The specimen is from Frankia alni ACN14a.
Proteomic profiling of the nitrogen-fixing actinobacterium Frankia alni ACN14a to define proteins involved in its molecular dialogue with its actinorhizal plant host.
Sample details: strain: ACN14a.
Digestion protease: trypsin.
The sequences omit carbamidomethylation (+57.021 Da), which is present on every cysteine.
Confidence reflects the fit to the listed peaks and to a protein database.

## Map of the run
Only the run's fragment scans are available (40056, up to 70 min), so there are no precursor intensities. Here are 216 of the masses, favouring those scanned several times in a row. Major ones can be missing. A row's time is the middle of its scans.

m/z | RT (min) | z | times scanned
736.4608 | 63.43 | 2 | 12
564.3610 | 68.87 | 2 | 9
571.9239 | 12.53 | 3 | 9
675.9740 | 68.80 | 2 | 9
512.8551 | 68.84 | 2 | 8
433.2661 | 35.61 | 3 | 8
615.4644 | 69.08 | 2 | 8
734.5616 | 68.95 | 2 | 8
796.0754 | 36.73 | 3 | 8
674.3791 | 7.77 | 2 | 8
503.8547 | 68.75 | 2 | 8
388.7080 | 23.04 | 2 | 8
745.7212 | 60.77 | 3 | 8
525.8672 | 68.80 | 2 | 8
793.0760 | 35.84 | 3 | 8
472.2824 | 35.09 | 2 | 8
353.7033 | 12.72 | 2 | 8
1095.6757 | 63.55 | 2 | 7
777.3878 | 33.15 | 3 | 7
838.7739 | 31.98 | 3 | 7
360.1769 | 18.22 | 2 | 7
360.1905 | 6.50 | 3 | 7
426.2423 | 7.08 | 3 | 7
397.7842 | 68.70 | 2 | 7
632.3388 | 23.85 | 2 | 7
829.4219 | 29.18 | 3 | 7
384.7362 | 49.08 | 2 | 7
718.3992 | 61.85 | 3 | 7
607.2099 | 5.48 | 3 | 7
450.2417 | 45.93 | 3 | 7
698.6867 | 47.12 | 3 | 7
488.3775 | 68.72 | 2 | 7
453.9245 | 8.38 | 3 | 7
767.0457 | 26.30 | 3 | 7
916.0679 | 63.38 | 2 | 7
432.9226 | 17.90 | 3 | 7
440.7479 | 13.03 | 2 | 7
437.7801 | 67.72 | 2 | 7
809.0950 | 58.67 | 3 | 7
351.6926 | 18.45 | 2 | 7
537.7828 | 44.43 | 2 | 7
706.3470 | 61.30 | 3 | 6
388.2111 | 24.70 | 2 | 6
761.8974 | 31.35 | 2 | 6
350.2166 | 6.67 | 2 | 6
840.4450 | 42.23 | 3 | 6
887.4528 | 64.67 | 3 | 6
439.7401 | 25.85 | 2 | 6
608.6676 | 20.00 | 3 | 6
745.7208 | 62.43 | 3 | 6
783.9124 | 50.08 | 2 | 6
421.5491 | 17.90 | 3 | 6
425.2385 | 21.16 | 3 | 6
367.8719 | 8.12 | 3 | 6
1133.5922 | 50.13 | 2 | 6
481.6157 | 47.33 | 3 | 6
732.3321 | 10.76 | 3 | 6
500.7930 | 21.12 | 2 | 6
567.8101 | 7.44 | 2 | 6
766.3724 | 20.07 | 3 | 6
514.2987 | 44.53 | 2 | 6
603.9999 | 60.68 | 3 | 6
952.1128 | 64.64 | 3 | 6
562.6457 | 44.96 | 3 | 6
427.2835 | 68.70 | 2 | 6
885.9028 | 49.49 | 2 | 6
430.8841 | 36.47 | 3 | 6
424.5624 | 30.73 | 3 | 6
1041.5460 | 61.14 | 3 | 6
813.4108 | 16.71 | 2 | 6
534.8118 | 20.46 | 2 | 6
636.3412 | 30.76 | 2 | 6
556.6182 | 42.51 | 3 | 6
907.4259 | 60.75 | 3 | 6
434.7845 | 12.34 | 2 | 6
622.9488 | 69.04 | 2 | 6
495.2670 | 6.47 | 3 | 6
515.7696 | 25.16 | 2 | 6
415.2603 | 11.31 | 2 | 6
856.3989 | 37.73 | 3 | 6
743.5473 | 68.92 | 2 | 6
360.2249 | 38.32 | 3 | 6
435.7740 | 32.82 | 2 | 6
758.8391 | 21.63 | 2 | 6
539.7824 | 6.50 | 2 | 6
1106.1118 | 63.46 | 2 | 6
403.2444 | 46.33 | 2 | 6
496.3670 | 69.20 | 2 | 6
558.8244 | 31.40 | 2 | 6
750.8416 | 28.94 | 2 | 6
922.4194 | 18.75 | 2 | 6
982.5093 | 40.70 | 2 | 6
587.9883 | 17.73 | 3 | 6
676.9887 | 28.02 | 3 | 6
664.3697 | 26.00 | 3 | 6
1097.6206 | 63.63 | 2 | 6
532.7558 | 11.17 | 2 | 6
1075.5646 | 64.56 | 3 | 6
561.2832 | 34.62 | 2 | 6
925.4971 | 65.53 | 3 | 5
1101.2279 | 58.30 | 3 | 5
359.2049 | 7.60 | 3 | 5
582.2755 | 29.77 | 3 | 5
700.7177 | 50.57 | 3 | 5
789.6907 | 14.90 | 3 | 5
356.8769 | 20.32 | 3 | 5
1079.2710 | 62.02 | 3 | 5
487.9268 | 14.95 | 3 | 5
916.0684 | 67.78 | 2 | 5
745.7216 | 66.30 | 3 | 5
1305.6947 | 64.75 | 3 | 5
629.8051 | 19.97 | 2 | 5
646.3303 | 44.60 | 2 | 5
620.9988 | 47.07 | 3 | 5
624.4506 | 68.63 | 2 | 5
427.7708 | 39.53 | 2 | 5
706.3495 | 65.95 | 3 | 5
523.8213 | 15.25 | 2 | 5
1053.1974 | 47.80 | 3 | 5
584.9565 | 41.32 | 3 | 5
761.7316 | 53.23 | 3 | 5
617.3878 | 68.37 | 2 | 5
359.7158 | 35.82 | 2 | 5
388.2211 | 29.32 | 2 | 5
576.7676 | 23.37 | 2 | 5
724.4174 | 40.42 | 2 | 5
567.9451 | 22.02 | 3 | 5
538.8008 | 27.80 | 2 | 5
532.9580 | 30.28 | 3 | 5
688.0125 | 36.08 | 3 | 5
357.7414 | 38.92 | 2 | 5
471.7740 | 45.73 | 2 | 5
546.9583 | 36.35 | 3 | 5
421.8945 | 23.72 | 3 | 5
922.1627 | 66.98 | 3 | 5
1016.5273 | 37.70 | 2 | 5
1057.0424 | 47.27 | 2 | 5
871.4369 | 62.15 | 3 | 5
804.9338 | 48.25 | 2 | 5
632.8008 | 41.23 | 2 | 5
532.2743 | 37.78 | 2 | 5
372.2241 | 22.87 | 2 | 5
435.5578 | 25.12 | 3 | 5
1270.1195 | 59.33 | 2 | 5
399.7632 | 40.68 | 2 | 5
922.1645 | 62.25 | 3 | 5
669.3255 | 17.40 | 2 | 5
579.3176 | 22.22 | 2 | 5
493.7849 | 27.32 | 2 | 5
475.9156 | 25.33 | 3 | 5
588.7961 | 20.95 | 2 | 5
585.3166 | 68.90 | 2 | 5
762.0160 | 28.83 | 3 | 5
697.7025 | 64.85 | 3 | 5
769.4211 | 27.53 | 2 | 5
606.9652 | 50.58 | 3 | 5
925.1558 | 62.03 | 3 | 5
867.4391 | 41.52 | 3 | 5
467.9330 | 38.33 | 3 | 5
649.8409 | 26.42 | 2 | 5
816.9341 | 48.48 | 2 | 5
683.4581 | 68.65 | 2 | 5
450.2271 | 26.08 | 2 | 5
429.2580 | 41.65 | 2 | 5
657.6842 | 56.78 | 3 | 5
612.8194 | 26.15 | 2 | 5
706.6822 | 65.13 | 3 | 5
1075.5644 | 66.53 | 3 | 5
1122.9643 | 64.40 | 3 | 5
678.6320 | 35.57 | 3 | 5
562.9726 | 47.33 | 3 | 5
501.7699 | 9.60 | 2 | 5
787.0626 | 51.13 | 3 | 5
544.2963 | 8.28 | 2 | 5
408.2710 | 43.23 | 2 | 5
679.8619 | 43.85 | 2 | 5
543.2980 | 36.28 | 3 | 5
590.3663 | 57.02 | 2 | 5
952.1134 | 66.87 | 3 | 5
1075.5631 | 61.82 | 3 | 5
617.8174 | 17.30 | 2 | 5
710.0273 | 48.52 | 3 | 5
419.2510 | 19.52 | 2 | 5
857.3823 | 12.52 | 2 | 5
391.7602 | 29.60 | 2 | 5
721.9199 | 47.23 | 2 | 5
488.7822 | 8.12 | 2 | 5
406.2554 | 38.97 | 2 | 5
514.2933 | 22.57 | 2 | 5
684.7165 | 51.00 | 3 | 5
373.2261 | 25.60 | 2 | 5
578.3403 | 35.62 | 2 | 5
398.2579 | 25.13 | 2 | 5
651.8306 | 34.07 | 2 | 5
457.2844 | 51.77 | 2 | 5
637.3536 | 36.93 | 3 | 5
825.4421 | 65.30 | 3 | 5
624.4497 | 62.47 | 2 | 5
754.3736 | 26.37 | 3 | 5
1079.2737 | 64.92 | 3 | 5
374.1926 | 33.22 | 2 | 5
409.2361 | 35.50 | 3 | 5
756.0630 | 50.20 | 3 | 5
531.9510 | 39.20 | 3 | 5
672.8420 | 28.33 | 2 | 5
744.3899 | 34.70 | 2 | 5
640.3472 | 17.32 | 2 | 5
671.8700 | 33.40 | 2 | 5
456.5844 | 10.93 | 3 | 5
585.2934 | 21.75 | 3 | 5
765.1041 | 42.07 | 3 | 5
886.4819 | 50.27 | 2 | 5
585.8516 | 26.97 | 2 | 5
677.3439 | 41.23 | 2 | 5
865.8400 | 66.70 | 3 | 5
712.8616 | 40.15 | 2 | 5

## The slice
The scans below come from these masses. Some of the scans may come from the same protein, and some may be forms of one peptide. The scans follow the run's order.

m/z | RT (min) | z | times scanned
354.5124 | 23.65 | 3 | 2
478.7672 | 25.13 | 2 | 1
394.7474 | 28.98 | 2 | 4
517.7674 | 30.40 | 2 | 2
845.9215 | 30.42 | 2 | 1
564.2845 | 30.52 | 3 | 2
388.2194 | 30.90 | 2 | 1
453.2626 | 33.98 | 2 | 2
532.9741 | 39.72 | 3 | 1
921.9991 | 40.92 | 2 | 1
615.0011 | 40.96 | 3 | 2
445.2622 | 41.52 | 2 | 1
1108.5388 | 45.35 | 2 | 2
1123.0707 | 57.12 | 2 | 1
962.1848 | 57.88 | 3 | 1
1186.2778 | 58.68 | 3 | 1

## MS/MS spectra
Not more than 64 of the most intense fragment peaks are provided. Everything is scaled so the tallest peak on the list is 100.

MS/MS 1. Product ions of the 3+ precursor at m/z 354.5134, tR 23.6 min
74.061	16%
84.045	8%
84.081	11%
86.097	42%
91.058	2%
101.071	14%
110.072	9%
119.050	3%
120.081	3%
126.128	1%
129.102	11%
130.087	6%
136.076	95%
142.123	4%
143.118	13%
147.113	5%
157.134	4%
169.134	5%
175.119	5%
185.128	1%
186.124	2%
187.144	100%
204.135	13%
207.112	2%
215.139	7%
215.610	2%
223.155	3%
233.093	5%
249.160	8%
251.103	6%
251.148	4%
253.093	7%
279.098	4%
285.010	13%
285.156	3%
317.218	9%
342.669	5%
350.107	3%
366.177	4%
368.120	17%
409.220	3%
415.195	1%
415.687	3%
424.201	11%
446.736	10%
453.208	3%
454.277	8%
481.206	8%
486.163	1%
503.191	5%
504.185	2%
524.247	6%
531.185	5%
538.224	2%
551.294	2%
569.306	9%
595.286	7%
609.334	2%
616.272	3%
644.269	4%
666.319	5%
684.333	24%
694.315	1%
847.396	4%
Peptide call: TLYDDHIGK - 99%
Source protein: Aspartokinase (ask, Q0RT24)
Interpreted peaks:
| m/z | ion |
|---|---|
| 147.113 | y1 |
| 74.061 | y1++ |
| 204.135 | y2 |
| 317.218 | y3 |
| 454.277 | y4 |
| 569.306 | y5 |
| 285.156 | y5++ |
| 684.333 | y6 |
| 342.669 | y6++ |
| 847.396 | y7 |
| 424.201 | y7++ |
| 215.139 | b2 |
| 129.102 | y1-H2O |
| 130.087 | y1-NH3 |
| 186.124 | y2-H2O |
| 551.294 | y5-H2O |
| 666.319 | y6-H2O |
| 415.195 | y7-H2O++ |
| 415.687 | y7-NH3++ |
| 187.144 | a2 |
| 223.155 | int. HI-CO |
| 251.103 | int. YD-CO |
| 251.148 | int. HI |
| 253.093 | int. DH |
| 279.098 | int. YD |
| 366.177 | int. DHI |
| 368.120 | int. DDH |
| 481.206 | int. DDHI |
| 531.185 | int. YDDH |
| 84.081 | Imm-K-NH3 |
| 86.097 | Imm-L/I |
| 110.072 | Imm-H |
| 136.076 | Imm-Y |

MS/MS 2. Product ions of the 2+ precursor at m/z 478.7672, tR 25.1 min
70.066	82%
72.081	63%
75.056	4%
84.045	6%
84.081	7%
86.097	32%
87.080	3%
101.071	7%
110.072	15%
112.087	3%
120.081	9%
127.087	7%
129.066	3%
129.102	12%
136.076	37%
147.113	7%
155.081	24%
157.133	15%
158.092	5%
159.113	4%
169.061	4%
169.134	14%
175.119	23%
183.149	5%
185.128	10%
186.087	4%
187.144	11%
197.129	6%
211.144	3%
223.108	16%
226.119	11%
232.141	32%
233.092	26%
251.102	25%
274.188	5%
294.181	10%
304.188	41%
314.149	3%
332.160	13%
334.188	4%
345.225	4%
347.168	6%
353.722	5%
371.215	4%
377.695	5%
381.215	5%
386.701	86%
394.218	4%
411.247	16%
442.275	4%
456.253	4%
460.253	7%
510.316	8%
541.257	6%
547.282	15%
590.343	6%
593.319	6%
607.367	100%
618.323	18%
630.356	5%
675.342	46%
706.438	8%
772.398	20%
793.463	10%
Peptide call: YSVPVHVR - 99%
Source protein: Aspartokinase (ask, Q0RT24)
Interpreted peaks:
| m/z | ion |
|---|---|
| 175.119 | y1 |
| 274.188 | y2 |
| 411.247 | y3 |
| 510.316 | y4 |
| 607.367 | y5 |
| 304.188 | y5++ |
| 706.438 | y6 |
| 353.722 | y6++ |
| 793.463 | y7 |
| 251.102 | b2 |
| 158.092 | y1-NH3 |
| 394.218 | y3-NH3 |
| 590.343 | y5-NH3 |
| 233.092 | b2-H2O |
| 332.160 | b3-H2O |
| 223.108 | a2 |
| 169.134 | int. VP-CO |
| 197.129 | int. VP |
| 334.188 | int. PVH |
| 70.066 | Imm-P |
| 72.081 | Imm-V |
| 110.072 | Imm-H |
| 112.087 | Imm-R-NH3 |
| 136.076 | Imm-Y |

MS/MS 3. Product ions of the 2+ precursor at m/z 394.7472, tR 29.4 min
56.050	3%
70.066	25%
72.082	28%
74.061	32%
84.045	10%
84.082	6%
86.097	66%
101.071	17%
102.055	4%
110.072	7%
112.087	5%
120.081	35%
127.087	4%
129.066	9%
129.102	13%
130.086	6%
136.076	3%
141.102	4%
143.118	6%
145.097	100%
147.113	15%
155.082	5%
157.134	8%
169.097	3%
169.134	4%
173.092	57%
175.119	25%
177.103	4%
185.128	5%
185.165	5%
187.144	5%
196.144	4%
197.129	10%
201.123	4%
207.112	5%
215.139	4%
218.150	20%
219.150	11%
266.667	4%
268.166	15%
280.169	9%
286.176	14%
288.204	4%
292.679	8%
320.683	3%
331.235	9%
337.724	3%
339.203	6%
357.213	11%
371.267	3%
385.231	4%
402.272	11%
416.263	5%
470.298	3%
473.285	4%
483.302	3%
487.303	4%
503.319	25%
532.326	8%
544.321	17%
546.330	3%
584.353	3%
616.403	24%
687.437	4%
Peptide call: TALTALAK - 99%
Source protein: Aspartokinase (ask, Q0RT24)
Interpreted peaks:
| m/z | ion |
|---|---|
| 147.113 | y1 |
| 218.150 | y2 |
| 331.235 | y3 |
| 402.272 | y4 |
| 503.319 | y5 |
| 616.403 | y6 |
| 687.437 | y7 |
| 173.092 | b2 |
| 286.176 | b3 |
| 129.102 | y1-H2O |
| 130.086 | y1-NH3 |
| 201.123 | y2-NH3 |
| 155.082 | b2-H2O |
| 268.166 | b3-H2O |
| 74.061 | a1 |
| 145.097 | a2 |
| 157.134 | int. AL-CO |
| 185.128 | int. AL |
| 187.144 | int. LT-CO |
| 197.129 | int. LT-H2O |
| 215.139 | int. LT |
| 357.213 | int. ALTA |
| 84.082 | Imm-K-NH3 |
| 86.097 | Imm-L/I |

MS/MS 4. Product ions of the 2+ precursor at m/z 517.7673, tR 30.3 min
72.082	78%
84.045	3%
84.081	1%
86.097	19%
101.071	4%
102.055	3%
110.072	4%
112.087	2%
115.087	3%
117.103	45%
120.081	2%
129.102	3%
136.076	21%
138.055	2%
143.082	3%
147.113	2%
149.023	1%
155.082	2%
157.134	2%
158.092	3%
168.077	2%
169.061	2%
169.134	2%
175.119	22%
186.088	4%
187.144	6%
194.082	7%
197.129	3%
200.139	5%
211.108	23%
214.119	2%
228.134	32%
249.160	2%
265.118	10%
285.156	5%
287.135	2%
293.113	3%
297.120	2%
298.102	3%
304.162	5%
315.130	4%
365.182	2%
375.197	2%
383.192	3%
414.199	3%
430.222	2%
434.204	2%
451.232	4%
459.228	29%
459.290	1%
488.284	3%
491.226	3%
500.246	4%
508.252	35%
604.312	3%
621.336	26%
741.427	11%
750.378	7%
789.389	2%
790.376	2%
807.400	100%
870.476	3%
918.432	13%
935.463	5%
Peptide call: VQGEIGFER - 99%
Source protein: Aspartokinase (ask, Q0RT24)
Interpreted peaks:
| m/z | ion |
|---|---|
| 175.119 | y1 |
| 304.162 | y2 |
| 451.232 | y3 |
| 508.252 | y4 |
| 621.336 | y5 |
| 750.378 | y6 |
| 807.400 | y7 |
| 935.463 | y8 |
| 228.134 | b2 |
| 285.156 | b3 |
| 414.199 | b4 |
| 158.092 | y1-NH3 |
| 287.135 | y2-NH3 |
| 434.204 | y3-NH3 |
| 491.226 | y4-NH3 |
| 604.312 | y5-NH3 |
| 789.389 | y7-H2O |
| 790.376 | y7-NH3 |
| 918.432 | y8-NH3 |
| 459.228 | y8-H2O++ |
| 211.108 | b2-NH3 |
| 200.139 | a2 |
| 186.088 | int. QG |
| 297.120 | int. QGE-H2O |
| 315.130 | int. QGE |
| 72.082 | Imm-V |
| 84.045 | Imm-E-H2O |
| 86.097 | Imm-L/I |
| 101.071 | Imm-Q |
| 102.055 | Imm-E |
| 112.087 | Imm-R-NH3 |
| 120.081 | Imm-F |

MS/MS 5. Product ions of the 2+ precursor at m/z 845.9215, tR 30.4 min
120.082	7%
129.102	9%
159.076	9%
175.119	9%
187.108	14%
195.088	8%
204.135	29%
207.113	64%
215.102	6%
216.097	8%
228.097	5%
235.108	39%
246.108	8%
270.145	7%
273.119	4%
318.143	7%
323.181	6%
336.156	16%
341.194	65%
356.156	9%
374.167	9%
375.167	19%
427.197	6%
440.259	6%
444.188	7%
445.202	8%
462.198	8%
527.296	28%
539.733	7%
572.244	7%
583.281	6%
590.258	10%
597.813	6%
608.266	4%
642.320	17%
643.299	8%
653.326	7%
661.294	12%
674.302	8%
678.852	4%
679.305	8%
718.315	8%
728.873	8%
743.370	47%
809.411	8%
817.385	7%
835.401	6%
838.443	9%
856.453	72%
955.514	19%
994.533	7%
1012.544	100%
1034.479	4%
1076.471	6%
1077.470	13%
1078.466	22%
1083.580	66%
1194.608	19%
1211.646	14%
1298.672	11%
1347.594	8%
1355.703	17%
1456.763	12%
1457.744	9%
Peptide call: SFTGSQAGVITDSVHGK - 99%
Source protein: Aspartokinase (ask, Q0RT24)
Interpreted peaks:
| m/z | ion |
|---|---|
| 204.135 | y2 |
| 341.194 | y3 |
| 440.259 | y4 |
| 527.296 | y5 |
| 642.320 | y6 |
| 743.370 | y7 |
| 856.453 | y8 |
| 955.514 | y9 |
| 1012.544 | y10 |
| 1083.580 | y11 |
| 1211.646 | y12 |
| 1298.672 | y13 |
| 1355.703 | y14 |
| 728.873 | y15++ |
| 235.108 | b2 |
| 336.156 | b3 |
| 608.266 | b6 |
| 679.305 | b7 |
| 835.401 | b9 |
| 129.102 | y1-H2O |
| 187.108 | y2-NH3 |
| 323.181 | y3-H2O |
| 838.443 | y8-H2O |
| 994.533 | y10-H2O |
| 1194.608 | y12-NH3 |
| 597.813 | y12-NH3++ |
| 318.143 | b3-H2O |
| 375.167 | b4-H2O |
| 462.198 | b5-H2O |
| 590.258 | b6-H2O |
| 661.294 | b7-H2O |
| 718.315 | b8-H2O |
| 817.385 | b9-H2O |
| 207.113 | a2 |
| 159.076 | int. TG |
| 195.088 | int. HG |
| 216.097 | int. SQ |
| 228.097 | int. TGS-H2O |
| 246.108 | int. TGS |
| 273.119 | int. GSQ |
| 374.167 | int. TGSQ |
| 120.082 | Imm-F |

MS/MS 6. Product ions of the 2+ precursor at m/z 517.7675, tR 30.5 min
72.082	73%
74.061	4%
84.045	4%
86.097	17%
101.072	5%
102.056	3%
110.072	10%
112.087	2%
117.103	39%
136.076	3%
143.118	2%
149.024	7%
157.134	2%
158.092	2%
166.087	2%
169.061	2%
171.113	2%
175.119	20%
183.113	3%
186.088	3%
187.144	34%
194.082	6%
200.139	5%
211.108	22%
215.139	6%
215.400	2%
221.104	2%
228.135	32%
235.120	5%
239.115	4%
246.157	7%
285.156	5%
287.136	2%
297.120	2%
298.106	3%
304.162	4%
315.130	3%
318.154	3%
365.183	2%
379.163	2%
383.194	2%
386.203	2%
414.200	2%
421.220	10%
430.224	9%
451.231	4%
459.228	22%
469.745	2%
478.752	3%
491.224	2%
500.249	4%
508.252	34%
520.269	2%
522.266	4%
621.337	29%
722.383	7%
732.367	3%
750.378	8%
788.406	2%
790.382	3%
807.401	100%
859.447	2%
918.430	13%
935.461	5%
The same precursor as scan 4 and at about the same time. Recurring here: that scan's y1, y2, y3, y4, y5, y6, y7 and y8.
Peptide call: VQGEIGFER - 99%
Source protein: Aspartokinase (ask, Q0RT24)
Interpreted peaks:
| m/z | ion |
|---|---|
| 175.119 | y1 |
| 304.162 | y2 |
| 451.231 | y3 |
| 508.252 | y4 |
| 621.337 | y5 |
| 750.378 | y6 |
| 807.401 | y7 |
| 935.461 | y8 |
| 228.135 | b2 |
| 285.156 | b3 |
| 414.200 | b4 |
| 158.092 | y1-NH3 |
| 287.136 | y2-NH3 |
| 491.224 | y4-NH3 |
| 732.367 | y6-H2O |
| 790.382 | y7-NH3 |
| 918.430 | y8-NH3 |
| 459.228 | y8-H2O++ |
| 211.108 | b2-NH3 |
| 200.139 | a2 |
| 386.203 | a4 |
| 143.118 | int. IG-CO |
| 171.113 | int. IG |
| 186.088 | int. QG |
| 297.120 | int. QGE-H2O |
| 315.130 | int. QGE |
| 72.082 | Imm-V |
| 84.045 | Imm-E-H2O |
| 86.097 | Imm-L/I |
| 101.072 | Imm-Q |
| 102.056 | Imm-E |
| 112.087 | Imm-R-NH3 |

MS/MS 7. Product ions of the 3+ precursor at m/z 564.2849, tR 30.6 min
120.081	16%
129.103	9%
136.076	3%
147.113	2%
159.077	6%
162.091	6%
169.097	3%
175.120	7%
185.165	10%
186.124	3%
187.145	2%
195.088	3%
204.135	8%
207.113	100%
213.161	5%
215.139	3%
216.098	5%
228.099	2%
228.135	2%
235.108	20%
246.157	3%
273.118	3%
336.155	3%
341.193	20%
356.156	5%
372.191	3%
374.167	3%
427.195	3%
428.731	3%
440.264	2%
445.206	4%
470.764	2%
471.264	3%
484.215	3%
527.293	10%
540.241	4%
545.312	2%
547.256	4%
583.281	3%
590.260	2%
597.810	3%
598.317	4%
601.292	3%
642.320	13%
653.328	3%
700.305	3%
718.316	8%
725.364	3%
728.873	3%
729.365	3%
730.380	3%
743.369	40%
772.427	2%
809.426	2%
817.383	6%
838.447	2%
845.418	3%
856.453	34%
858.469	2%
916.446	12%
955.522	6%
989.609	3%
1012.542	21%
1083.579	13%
The same neutral mass as scan 5, in a different charge state and at about the same time. The peaks in common include scan 5's y5, y6, y7, y8, y9, y10, y11 and y15++.
Peptide call: SFTGSQAGVITDSVHGK - 99%
Source protein: Aspartokinase (ask, Q0RT24)
Interpreted peaks:
| m/z | ion |
|---|---|
| 147.113 | y1 |
| 204.135 | y2 |
| 341.193 | y3 |
| 440.264 | y4 |
| 527.293 | y5 |
| 642.320 | y6 |
| 743.369 | y7 |
| 372.191 | y7++ |
| 856.453 | y8 |
| 428.731 | y8++ |
| 955.522 | y9 |
| 1012.542 | y10 |
| 1083.579 | y11 |
| 728.873 | y15++ |
| 235.108 | b2 |
| 336.155 | b3 |
| 129.103 | y1-H2O |
| 186.124 | y2-H2O |
| 725.364 | y7-H2O |
| 838.447 | y8-H2O |
| 597.810 | y12-NH3++ |
| 590.260 | b6-H2O |
| 718.316 | b8-H2O |
| 817.383 | b9-H2O |
| 207.113 | a2 |
| 159.077 | int. TG |
| 185.165 | int. VI-CO |
| 187.145 | int. IT-CO |
| 195.088 | int. HG |
| 213.161 | int. VI |
| 215.139 | int. IT |
| 216.098 | int. SQ |
| 228.135 | int. AGV |
| 273.118 | int. GSQ |
| 374.167 | int. TGSQ |
| 120.081 | Imm-F |
| 598.317 | y12-NH3++ isotope |

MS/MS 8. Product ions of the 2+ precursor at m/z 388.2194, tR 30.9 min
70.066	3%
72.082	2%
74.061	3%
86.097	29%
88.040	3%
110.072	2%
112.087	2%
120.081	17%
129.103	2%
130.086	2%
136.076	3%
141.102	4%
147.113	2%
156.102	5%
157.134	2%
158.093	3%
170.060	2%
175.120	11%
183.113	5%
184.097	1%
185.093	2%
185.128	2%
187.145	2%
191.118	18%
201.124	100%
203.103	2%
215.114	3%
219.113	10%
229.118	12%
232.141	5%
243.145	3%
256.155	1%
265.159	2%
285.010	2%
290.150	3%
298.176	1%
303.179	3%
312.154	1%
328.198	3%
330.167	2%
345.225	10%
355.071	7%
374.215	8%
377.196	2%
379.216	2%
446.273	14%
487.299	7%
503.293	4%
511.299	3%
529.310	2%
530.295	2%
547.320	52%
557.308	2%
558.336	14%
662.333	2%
Peptide call: DITTLGR - 65%; DLTTLGR - 35%
Source protein: Aspartokinase (ask, Q0RT24)
Interpreted peaks (first sequence):
| m/z | ion |
|---|---|
| 175.120 | y1 |
| 232.141 | y2 |
| 345.225 | y3 |
| 446.273 | y4 |
| 547.320 | y5 |
| 229.118 | b2 |
| 330.167 | b3 |
| 158.093 | y1-NH3 |
| 215.114 | y2-NH3 |
| 328.198 | y3-NH3 |
| 529.310 | y5-H2O |
| 530.295 | y5-NH3 |
| 265.159 | y5-H2O++ |
| 312.154 | b3-H2O |
| 88.040 | a1 |
| 201.124 | a2 |
| 379.216 | precursor-H2O++ |
| 185.093 | int. TT-H2O |
| 203.103 | int. TT |
| 74.061 | Imm-T |
| 86.097 | Imm-L/I |
| 112.087 | Imm-R-NH3 |

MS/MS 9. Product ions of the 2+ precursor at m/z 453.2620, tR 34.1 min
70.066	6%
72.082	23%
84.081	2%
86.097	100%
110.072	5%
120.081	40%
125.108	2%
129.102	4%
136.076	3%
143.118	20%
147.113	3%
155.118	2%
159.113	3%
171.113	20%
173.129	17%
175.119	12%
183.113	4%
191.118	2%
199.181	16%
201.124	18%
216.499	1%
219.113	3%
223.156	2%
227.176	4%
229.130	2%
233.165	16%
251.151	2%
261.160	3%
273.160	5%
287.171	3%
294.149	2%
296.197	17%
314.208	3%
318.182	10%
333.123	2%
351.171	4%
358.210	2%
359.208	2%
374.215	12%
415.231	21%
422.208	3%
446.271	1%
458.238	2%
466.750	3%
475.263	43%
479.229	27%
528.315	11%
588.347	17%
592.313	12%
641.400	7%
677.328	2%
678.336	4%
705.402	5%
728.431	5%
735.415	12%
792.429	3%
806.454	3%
Peptide call: LSLIGAGM(+15.99)K - 99%
Source protein: Aspartokinase (ask, Q0RT24)
Interpreted peaks:
| m/z | ion |
|---|---|
| 147.113 | y1 |
| 294.149 | y2 |
| 351.171 | y3 |
| 422.208 | y4 |
| 479.229 | y5 |
| 592.313 | y6 |
| 705.402 | y7 |
| 792.429 | y8 |
| 201.124 | b2 |
| 314.208 | b3 |
| 129.102 | y1-H2O |
| 287.171 | y3-CH4SO |
| 358.210 | y4-CH4SO |
| 415.231 | y5-CH4SO |
| 528.315 | y6-CH4SO |
| 641.400 | y7-CH4SO |
| 728.431 | y8-CH4SO |
| 183.113 | b2-H2O |
| 296.197 | b3-H2O |
| 173.129 | a2 |
| 333.123 | int. GAGM(+15.99) |
| 84.081 | Imm-K-NH3 |
| 86.097 | Imm-L/I |
Likely interfering peptide: VAFITGAAR (2+), giving b2 171.113, y1 175.119, b3 318.182, y4 374.215, y5 475.263, y6 588.347, y7 735.415, y8 806.454

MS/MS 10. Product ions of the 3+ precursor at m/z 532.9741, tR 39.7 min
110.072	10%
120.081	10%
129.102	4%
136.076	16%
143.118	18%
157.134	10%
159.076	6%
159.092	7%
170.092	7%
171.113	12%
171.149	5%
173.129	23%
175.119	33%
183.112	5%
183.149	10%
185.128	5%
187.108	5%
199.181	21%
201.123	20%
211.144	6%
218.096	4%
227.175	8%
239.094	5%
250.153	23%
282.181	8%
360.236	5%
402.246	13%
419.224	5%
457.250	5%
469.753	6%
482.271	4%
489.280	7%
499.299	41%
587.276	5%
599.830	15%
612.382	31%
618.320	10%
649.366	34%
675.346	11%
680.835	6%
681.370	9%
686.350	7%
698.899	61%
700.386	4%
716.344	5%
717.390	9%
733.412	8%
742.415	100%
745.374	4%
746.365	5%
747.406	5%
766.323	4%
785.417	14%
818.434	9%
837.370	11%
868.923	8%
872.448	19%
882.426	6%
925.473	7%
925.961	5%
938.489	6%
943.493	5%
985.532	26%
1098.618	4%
Peptide call: ISVVVRDTDLPGAVR - 99%
Source protein: Aspartokinase (ask, Q0RT24)
Interpreted peaks:
| m/z | ion |
|---|---|
| 175.119 | y1 |
| 402.246 | y4 |
| 499.299 | y5 |
| 250.153 | y5++ |
| 612.382 | y6 |
| 943.493 | y9 |
| 599.830 | y11++ |
| 649.366 | y12++ |
| 698.899 | y13++ |
| 742.415 | y14++ |
| 201.123 | b2 |
| 985.532 | b9 |
| 1098.618 | b10 |
| 482.271 | y5-NH3 |
| 925.473 | y9-H2O |
| 733.412 | y14-H2O++ |
| 183.112 | b2-H2O |
| 282.181 | b3-H2O |
| 173.129 | a2 |
| 143.118 | int. AV-CO |
| 171.113 | int. AV |
| 183.149 | int. LP-CO |
| 187.108 | int. SV |
| 211.144 | int. LP |

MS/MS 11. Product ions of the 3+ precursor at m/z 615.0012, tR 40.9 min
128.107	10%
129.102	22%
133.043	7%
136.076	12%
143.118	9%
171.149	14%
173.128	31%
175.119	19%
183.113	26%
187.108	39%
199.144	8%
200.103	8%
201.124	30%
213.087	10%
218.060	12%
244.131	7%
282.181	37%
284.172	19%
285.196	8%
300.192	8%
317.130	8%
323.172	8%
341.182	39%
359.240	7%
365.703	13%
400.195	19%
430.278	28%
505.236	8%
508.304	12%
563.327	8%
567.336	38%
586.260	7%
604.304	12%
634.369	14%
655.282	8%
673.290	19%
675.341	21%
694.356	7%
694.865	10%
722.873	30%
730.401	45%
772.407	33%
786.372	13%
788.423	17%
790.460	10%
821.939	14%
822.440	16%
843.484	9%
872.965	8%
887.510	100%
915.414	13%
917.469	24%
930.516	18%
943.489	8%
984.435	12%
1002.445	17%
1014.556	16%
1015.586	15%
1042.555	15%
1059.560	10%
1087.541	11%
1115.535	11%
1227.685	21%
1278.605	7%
Peptide call: VTVVGCPDKPGVAAAVFR - 99%
Source protein: Aspartokinase (ask, Q0RT24)
Interpreted peaks:
| m/z | ion |
|---|---|
| 175.119 | y1 |
| 563.327 | y5 |
| 634.369 | y6 |
| 790.460 | y8 |
| 887.510 | y9 |
| 508.304 | y10++ |
| 1227.685 | y12 |
| 694.356 | y13++ |
| 722.873 | y14++ |
| 772.407 | y15++ |
| 821.939 | y16++ |
| 201.124 | b2 |
| 300.192 | b3 |
| 183.113 | b2-H2O |
| 282.181 | b3-H2O |
| 173.128 | a2 |
| 317.130 | int. VGC |
| 341.182 | int. PDK |
| 133.043 | Imm-C(cam) |
| 822.440 | y16++ isotope |

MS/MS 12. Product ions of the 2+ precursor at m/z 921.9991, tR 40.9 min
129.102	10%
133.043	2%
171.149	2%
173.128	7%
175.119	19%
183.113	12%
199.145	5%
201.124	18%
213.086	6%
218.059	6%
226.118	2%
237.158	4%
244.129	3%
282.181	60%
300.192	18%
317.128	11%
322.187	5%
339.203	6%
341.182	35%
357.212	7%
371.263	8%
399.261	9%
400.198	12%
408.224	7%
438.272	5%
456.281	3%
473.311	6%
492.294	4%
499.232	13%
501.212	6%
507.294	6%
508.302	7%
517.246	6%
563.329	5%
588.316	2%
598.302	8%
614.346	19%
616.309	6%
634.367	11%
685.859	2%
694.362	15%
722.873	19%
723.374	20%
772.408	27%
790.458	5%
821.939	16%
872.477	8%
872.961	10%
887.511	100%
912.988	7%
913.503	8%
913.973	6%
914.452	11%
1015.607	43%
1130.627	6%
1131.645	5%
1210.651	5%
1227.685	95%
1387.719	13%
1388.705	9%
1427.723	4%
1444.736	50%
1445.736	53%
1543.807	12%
Same neutral mass as scan 11, at another charge and at about the same time. Shared peaks include scan 11's y8, y9, y10++, y12, y13++, y14++, y15++ and y16++.
Peptide call: VTVVGCPDKPGVAAAVFR - 99%
Source protein: Aspartokinase (ask, Q0RT24)
Interpreted peaks:
| m/z | ion |
|---|---|
| 175.119 | y1 |
| 322.187 | y2 |
| 492.294 | y4 |
| 563.329 | y5 |
| 634.367 | y6 |
| 790.458 | y8 |
| 887.511 | y9 |
| 1015.607 | y10 |
| 508.302 | y10++ |
| 1130.627 | y11 |
| 1227.685 | y12 |
| 614.346 | y12++ |
| 1387.719 | y13 |
| 694.362 | y13++ |
| 1444.736 | y14 |
| 722.873 | y14++ |
| 1543.807 | y15 |
| 772.408 | y15++ |
| 821.939 | y16++ |
| 201.124 | b2 |
| 300.192 | b3 |
| 399.261 | b4 |
| 456.281 | b5 |
| 616.309 | b6 |
| 1210.651 | y12-NH3 |
| 1427.723 | y14-NH3 |
| 183.113 | b2-H2O |
| 282.181 | b3-H2O |
| 438.272 | b5-H2O |
| 598.302 | b6-H2O |
| 173.128 | a2 |
| 371.263 | a4 |
| 588.316 | a6 |
| 912.988 | precursor-H2O++ |
| 171.149 | int. VV-CO |
| 199.145 | int. VV |
| 213.086 | int. PD |
| 218.059 | int. GC |
| 244.129 | int. DK |
| 317.128 | int. VGC |
| 341.182 | int. PDK |
| 357.212 | int. TVVG |
| 501.212 | int. CPDK |
| 133.043 | Imm-C(cam) |
| 723.374 | y14++ isotope |
| 1445.736 | y14 isotope |

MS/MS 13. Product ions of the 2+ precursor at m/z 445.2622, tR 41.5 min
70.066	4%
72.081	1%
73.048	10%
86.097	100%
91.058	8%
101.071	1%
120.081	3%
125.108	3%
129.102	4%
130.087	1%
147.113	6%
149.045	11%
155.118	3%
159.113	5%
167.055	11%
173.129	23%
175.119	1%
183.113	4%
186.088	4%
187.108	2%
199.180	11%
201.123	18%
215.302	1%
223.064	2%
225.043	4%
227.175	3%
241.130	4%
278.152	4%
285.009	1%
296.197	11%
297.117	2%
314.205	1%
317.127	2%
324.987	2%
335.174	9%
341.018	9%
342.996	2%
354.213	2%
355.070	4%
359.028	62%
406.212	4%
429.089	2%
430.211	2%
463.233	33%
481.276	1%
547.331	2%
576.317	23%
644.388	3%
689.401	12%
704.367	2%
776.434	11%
Compared with scan 9, the neutral mass is about 16.00 Da lighter. Shared peaks include that scan's b2, b3 and y1. Shifted by that mass: that scan's y2 to 278.152, y3 to 335.174, y4 to 406.212, y5 to 463.233, y6 to 576.317.
Peptide call: LSLIGAGMK - 99%
Source protein: Aspartokinase (ask, Q0RT24)
Interpreted peaks:
| m/z | ion |
|---|---|
| 147.113 | y1 |
| 278.152 | y2 |
| 335.174 | y3 |
| 406.212 | y4 |
| 463.233 | y5 |
| 576.317 | y6 |
| 689.401 | y7 |
| 776.434 | y8 |
| 201.123 | b2 |
| 314.205 | b3 |
| 129.102 | y1-H2O |
| 130.087 | y1-NH3 |
| 183.113 | b2-H2O |
| 296.197 | b3-H2O |
| 173.129 | a2 |
| 186.088 | int. GAG |
| 199.180 | int. LI-CO |
| 227.175 | int. LI |
| 317.127 | int. GAGM |
| 86.097 | Imm-L/I |

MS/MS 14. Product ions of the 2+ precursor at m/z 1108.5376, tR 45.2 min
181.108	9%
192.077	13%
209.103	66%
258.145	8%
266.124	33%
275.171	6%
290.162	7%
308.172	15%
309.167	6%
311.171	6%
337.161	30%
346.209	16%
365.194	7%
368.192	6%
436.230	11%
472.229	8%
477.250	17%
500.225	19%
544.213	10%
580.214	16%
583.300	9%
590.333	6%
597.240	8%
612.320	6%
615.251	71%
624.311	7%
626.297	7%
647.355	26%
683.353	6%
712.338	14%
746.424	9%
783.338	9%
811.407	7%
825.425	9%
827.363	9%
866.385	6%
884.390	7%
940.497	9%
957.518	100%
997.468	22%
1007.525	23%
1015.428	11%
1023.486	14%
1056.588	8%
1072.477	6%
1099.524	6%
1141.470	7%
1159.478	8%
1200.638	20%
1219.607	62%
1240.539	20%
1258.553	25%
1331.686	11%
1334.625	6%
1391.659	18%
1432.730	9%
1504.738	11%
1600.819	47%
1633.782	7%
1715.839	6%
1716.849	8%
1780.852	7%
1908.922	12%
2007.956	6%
Peptide call: AVHGAFELGDPDGGAVVYAGTGR - 99%
Source protein: Aspartokinase (ask, Q0RT24)
Interpreted peaks:
| m/z | ion |
|---|---|
| 624.311 | y6 |
| 1007.525 | y11 |
| 1219.607 | y13 |
| 1334.625 | y14 |
| 1391.659 | y15 |
| 1504.738 | y16 |
| 1633.782 | y17 |
| 1780.852 | y18 |
| 1908.922 | y20 |
| 1023.486 | y21++ |
| 308.172 | b3 |
| 365.194 | b4 |
| 436.230 | b5 |
| 583.300 | b6 |
| 712.338 | b7 |
| 825.425 | b8 |
| 997.468 | b10 |
| 290.162 | b3-H2O |
Likely interfering peptide: AHGAYDPATMGSVPNVGLMAQK (2+), giving b2 209.103, b3 266.124, y2 275.171, b4 337.161, y3 346.209, y4 477.250, b5 500.225, y5 590.333, b6 615.251, y6 647.355, y7 746.424, b8 783.338, b9 884.390, y9 957.518, b10 1015.428, y10 1056.588, b12 1159.478, y12 1200.638, b13 1258.553, y13 1331.686, y14 1432.730, y16 1600.819, y17 1715.839

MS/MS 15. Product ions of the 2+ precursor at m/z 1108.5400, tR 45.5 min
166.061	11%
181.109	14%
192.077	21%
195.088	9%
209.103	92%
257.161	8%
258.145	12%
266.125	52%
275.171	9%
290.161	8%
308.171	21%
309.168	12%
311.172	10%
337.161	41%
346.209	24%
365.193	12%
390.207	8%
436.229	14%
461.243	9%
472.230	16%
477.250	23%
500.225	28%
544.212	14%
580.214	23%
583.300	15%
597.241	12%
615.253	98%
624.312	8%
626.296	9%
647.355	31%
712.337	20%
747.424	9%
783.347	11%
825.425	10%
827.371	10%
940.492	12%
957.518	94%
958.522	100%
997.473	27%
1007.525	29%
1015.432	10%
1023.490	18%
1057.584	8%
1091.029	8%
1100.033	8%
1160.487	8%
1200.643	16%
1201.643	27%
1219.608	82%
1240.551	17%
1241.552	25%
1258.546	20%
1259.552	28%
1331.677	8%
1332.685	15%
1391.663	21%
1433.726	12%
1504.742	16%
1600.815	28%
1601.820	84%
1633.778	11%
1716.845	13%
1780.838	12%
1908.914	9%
The same precursor as scan 14 and at about the same time. Shared peaks include scan 14's y11, y13, y15, y16, y17, y18, y20 and y21++.
Peptide call: AVHGAFELGDPDGGAVVYAGTGR - 99%
Source protein: Aspartokinase (ask, Q0RT24)
Interpreted peaks:
| m/z | ion |
|---|---|
| 390.207 | y4 |
| 461.243 | y5 |
| 624.312 | y6 |
| 1007.525 | y11 |
| 1219.608 | y13 |
| 1391.663 | y15 |
| 1504.742 | y16 |
| 1633.778 | y17 |
| 1780.838 | y18 |
| 1908.914 | y20 |
| 1023.490 | y21++ |
| 308.171 | b3 |
| 365.193 | b4 |
| 436.229 | b5 |
| 583.300 | b6 |
| 712.337 | b7 |
| 825.425 | b8 |
| 997.473 | b10 |
| 290.161 | b3-H2O |
| 1100.033 | precursor-NH3++ |
Likely interfering peptide: AHGAYDPATMGSVPNVGLMAQK (2+), giving b2 209.103, b3 266.125, y2 275.171, b4 337.161, y3 346.209, y4 477.250, b5 500.225, b6 615.253, y6 647.355, b8 783.347, y9 957.518, b10 1015.432, y12 1200.643, b13 1258.546, y13 1331.677, y16 1600.815

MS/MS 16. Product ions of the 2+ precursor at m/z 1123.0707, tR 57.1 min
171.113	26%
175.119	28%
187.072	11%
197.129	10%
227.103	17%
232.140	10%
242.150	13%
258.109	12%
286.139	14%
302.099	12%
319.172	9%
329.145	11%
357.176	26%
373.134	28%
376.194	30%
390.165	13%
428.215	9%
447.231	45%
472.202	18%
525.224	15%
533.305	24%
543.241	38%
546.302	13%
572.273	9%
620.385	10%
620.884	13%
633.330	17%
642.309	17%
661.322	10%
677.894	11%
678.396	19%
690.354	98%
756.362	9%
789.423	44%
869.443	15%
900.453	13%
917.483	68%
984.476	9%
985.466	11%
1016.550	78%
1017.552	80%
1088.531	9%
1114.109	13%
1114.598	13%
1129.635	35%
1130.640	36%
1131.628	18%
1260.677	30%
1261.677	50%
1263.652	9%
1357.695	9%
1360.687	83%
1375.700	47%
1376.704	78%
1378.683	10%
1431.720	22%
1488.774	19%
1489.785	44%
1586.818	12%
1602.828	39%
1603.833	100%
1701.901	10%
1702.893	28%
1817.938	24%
Peptide call: AVADADVNLDMIVQVGSVAGSGR as its M+1 isotope - 99%
Source protein: Aspartokinase (ask, Q0RT24)
Interpreted peaks:
| m/z | ion |
|---|---|
| 175.119 | y1 |
| 232.140 | y2 |
| 319.172 | y3 |
| 376.194 | y4 |
| 447.231 | y5 |
| 546.302 | y6 |
| 633.330 | y7 |
| 690.354 | y8 |
| 789.423 | y9 |
| 917.483 | y10 |
| 1016.550 | y11 |
| 1129.635 | y12 |
| 1260.677 | y13 |
| 1375.700 | y14 |
| 1488.774 | y15 |
| 1602.828 | y16 |
| 1701.901 | y17 |
| 171.113 | b2 |
| 242.150 | b3 |
| 357.176 | b4 |
| 428.215 | b5 |
| 543.241 | b6 |
| 642.309 | b7 |
| 869.443 | b9 |
| 900.453 | y10-NH3 |
| 1357.695 | y14-H2O |
| 525.224 | b6-H2O |
| 187.072 | int. AD |
| 258.109 | int. ADA |
| 286.139 | int. VAD |
| 302.099 | int. DAD |
| 329.145 | int. DVN |
| 373.134 | int. ADAD |
| 1017.552 | y11 isotope |
| 1130.640 | y12 isotope |
| 1261.677 | y13 isotope |
| 1376.704 | y14 isotope |
| 1489.785 | y15 isotope |
| 1603.833 | y16 isotope |
| 1702.893 | y17 isotope |

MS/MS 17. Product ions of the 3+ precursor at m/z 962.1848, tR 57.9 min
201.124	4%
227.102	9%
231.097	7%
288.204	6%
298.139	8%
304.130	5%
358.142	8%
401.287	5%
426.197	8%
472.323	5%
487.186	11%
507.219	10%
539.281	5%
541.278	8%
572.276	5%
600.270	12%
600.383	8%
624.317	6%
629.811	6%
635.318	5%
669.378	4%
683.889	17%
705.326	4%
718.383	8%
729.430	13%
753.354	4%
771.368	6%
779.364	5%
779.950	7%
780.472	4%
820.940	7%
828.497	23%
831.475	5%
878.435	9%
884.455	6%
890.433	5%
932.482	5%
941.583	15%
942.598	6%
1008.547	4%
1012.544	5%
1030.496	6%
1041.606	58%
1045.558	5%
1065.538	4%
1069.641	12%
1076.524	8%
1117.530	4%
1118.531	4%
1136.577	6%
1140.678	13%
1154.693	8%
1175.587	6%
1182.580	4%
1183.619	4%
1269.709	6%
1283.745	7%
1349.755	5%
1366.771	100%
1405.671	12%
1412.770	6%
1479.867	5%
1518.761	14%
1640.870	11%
Peptide call: SSFNAKPGTWVTEIPEAQLVEQAIIR - 90%
Source protein: Aspartokinase (ask, Q0RT24)
Interpreted peaks:
| m/z | ion |
|---|---|
| 288.204 | y2 |
| 401.287 | y3 |
| 472.323 | y4 |
| 600.383 | y5 |
| 729.430 | y6 |
| 828.497 | y7 |
| 941.583 | y8 |
| 1069.641 | y9 |
| 1140.678 | y10 |
| 1269.709 | y11 |
| 1366.771 | y12 |
| 683.889 | y12++ |
| 1479.867 | y13 |
| 507.219 | b5 |
| 635.318 | b6 |
| 890.433 | b9 |
| 1076.524 | b10 |
| 1175.587 | b11 |
| 1405.671 | b13 |
| 1518.761 | b14 |
| 1349.755 | y12-NH3 |
| 304.130 | b3-H2O |
| 771.368 | b8-H2O |
| 629.811 | b12-H2O++ |
| 201.124 | int. VT |
| 227.102 | int. PE |
| 231.097 | int. TE |
| 298.139 | int. PEA |
| 426.197 | int. PEAQ |
| 539.281 | int. PEAQL |
| 541.278 | int. PGTWV |

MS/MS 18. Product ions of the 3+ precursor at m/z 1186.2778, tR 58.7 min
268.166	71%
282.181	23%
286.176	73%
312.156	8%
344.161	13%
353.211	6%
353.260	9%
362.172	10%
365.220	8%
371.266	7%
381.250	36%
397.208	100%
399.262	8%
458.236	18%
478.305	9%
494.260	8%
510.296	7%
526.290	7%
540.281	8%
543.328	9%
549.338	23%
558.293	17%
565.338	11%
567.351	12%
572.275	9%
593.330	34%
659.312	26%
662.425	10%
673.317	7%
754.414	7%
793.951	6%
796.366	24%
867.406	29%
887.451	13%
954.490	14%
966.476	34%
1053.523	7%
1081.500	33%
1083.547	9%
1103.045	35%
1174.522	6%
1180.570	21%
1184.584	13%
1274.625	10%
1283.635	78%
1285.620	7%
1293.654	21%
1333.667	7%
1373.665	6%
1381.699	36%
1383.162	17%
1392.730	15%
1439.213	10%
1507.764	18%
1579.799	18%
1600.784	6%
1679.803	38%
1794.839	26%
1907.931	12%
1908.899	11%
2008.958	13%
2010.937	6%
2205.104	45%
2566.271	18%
Peptide call: ALTLPAIDPVPTYPVTIDGDDVLVDVAHSNPERG - 99%
Source protein: Dioxygenase ferredoxin subunit (FRAAL4561, Q0RH31)
Interpreted peaks:
| m/z | ion |
|---|---|
| 458.236 | y4 |
| 572.275 | y5 |
| 659.312 | y6 |
| 796.366 | y7 |
| 867.406 | y8 |
| 966.476 | y9 |
| 1081.500 | y10 |
| 1180.570 | y11 |
| 1293.654 | y12 |
| 1392.730 | y13 |
| 1507.764 | y14 |
| 1679.803 | y16 |
| 1794.839 | y17 |
| 1907.931 | y18 |
| 2008.958 | y19 |
| 2205.104 | y21 |
| 1103.045 | y21++ |
| 1184.584 | y22++ |
| 2566.271 | y24 |
| 1283.635 | y24++ |
| 1381.699 | y26++ |
| 1439.213 | y27++ |
| 1579.799 | y30++ |
| 286.176 | b3 |
| 399.262 | b4 |
| 567.351 | b6 |
| 344.161 | y3-NH3 |
| 1274.625 | y24-H2O++ |
| 268.166 | b3-H2O |
| 381.250 | b4-H2O |
| 478.305 | b5-H2O |
| 549.338 | b6-H2O |
| 662.425 | b7-H2O |
| 371.266 | a4 |
| 282.181 | int. LPA |
| 312.156 | int. DPV |
| 362.172 | int. PTY |
| 397.208 | int. PAID |
| 494.260 | int. PAIDP |
| 526.290 | int. PVTID |
| 558.293 | int. PVPTY |
| 593.330 | int. PAIDPV |

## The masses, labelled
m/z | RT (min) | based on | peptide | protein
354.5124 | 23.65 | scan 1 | TLYDDHIGK | ask
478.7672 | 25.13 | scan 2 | YSVPVHVR | ask
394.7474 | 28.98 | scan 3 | TALTALAK | ask
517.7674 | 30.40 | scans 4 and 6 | VQGEIGFER | ask
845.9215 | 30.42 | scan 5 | SFTGSQAGVITDSVHGK | ask
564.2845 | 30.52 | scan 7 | SFTGSQAGVITDSVHGK | ask
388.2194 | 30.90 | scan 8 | DITTLGR (I or L uncertain) | ask
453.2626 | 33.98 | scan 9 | LSLIGAGM(+15.99)K | ask
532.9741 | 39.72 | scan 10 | ISVVVRDTDLPGAVR | ask
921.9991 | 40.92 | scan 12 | VTVVGCPDKPGVAAAVFR | ask
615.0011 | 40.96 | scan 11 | VTVVGCPDKPGVAAAVFR | ask
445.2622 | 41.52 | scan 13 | LSLIGAGMK | ask
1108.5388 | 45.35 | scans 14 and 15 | AVHGAFELGDPDGGAVVYAGTGR | ask
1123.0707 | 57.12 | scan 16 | AVADADVNLDMIVQVGSVAGSGR as its M+1 isotope | ask
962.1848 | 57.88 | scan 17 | SSFNAKPGTWVTEIPEAQLVEQAIIR | ask
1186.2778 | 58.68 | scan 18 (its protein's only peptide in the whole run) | ALTLPAIDPVPTYPVTIDGDDVLVDVAHSNPERG | Dioxygenase ferredoxin subunit (Q0RH31) (rests on one peptide)

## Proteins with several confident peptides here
- Scans 1, 2, 3, 4, 5, 6, 7, 8, 9, 10, 11, 12, 13, 14, 15, 16 and 17: 12 peptides of Aspartokinase (ask, Q0RT24). These scans cover residues 94-110, 145-151, 223-256, 267-307, 321-355 and 385-422 of its 422 residues.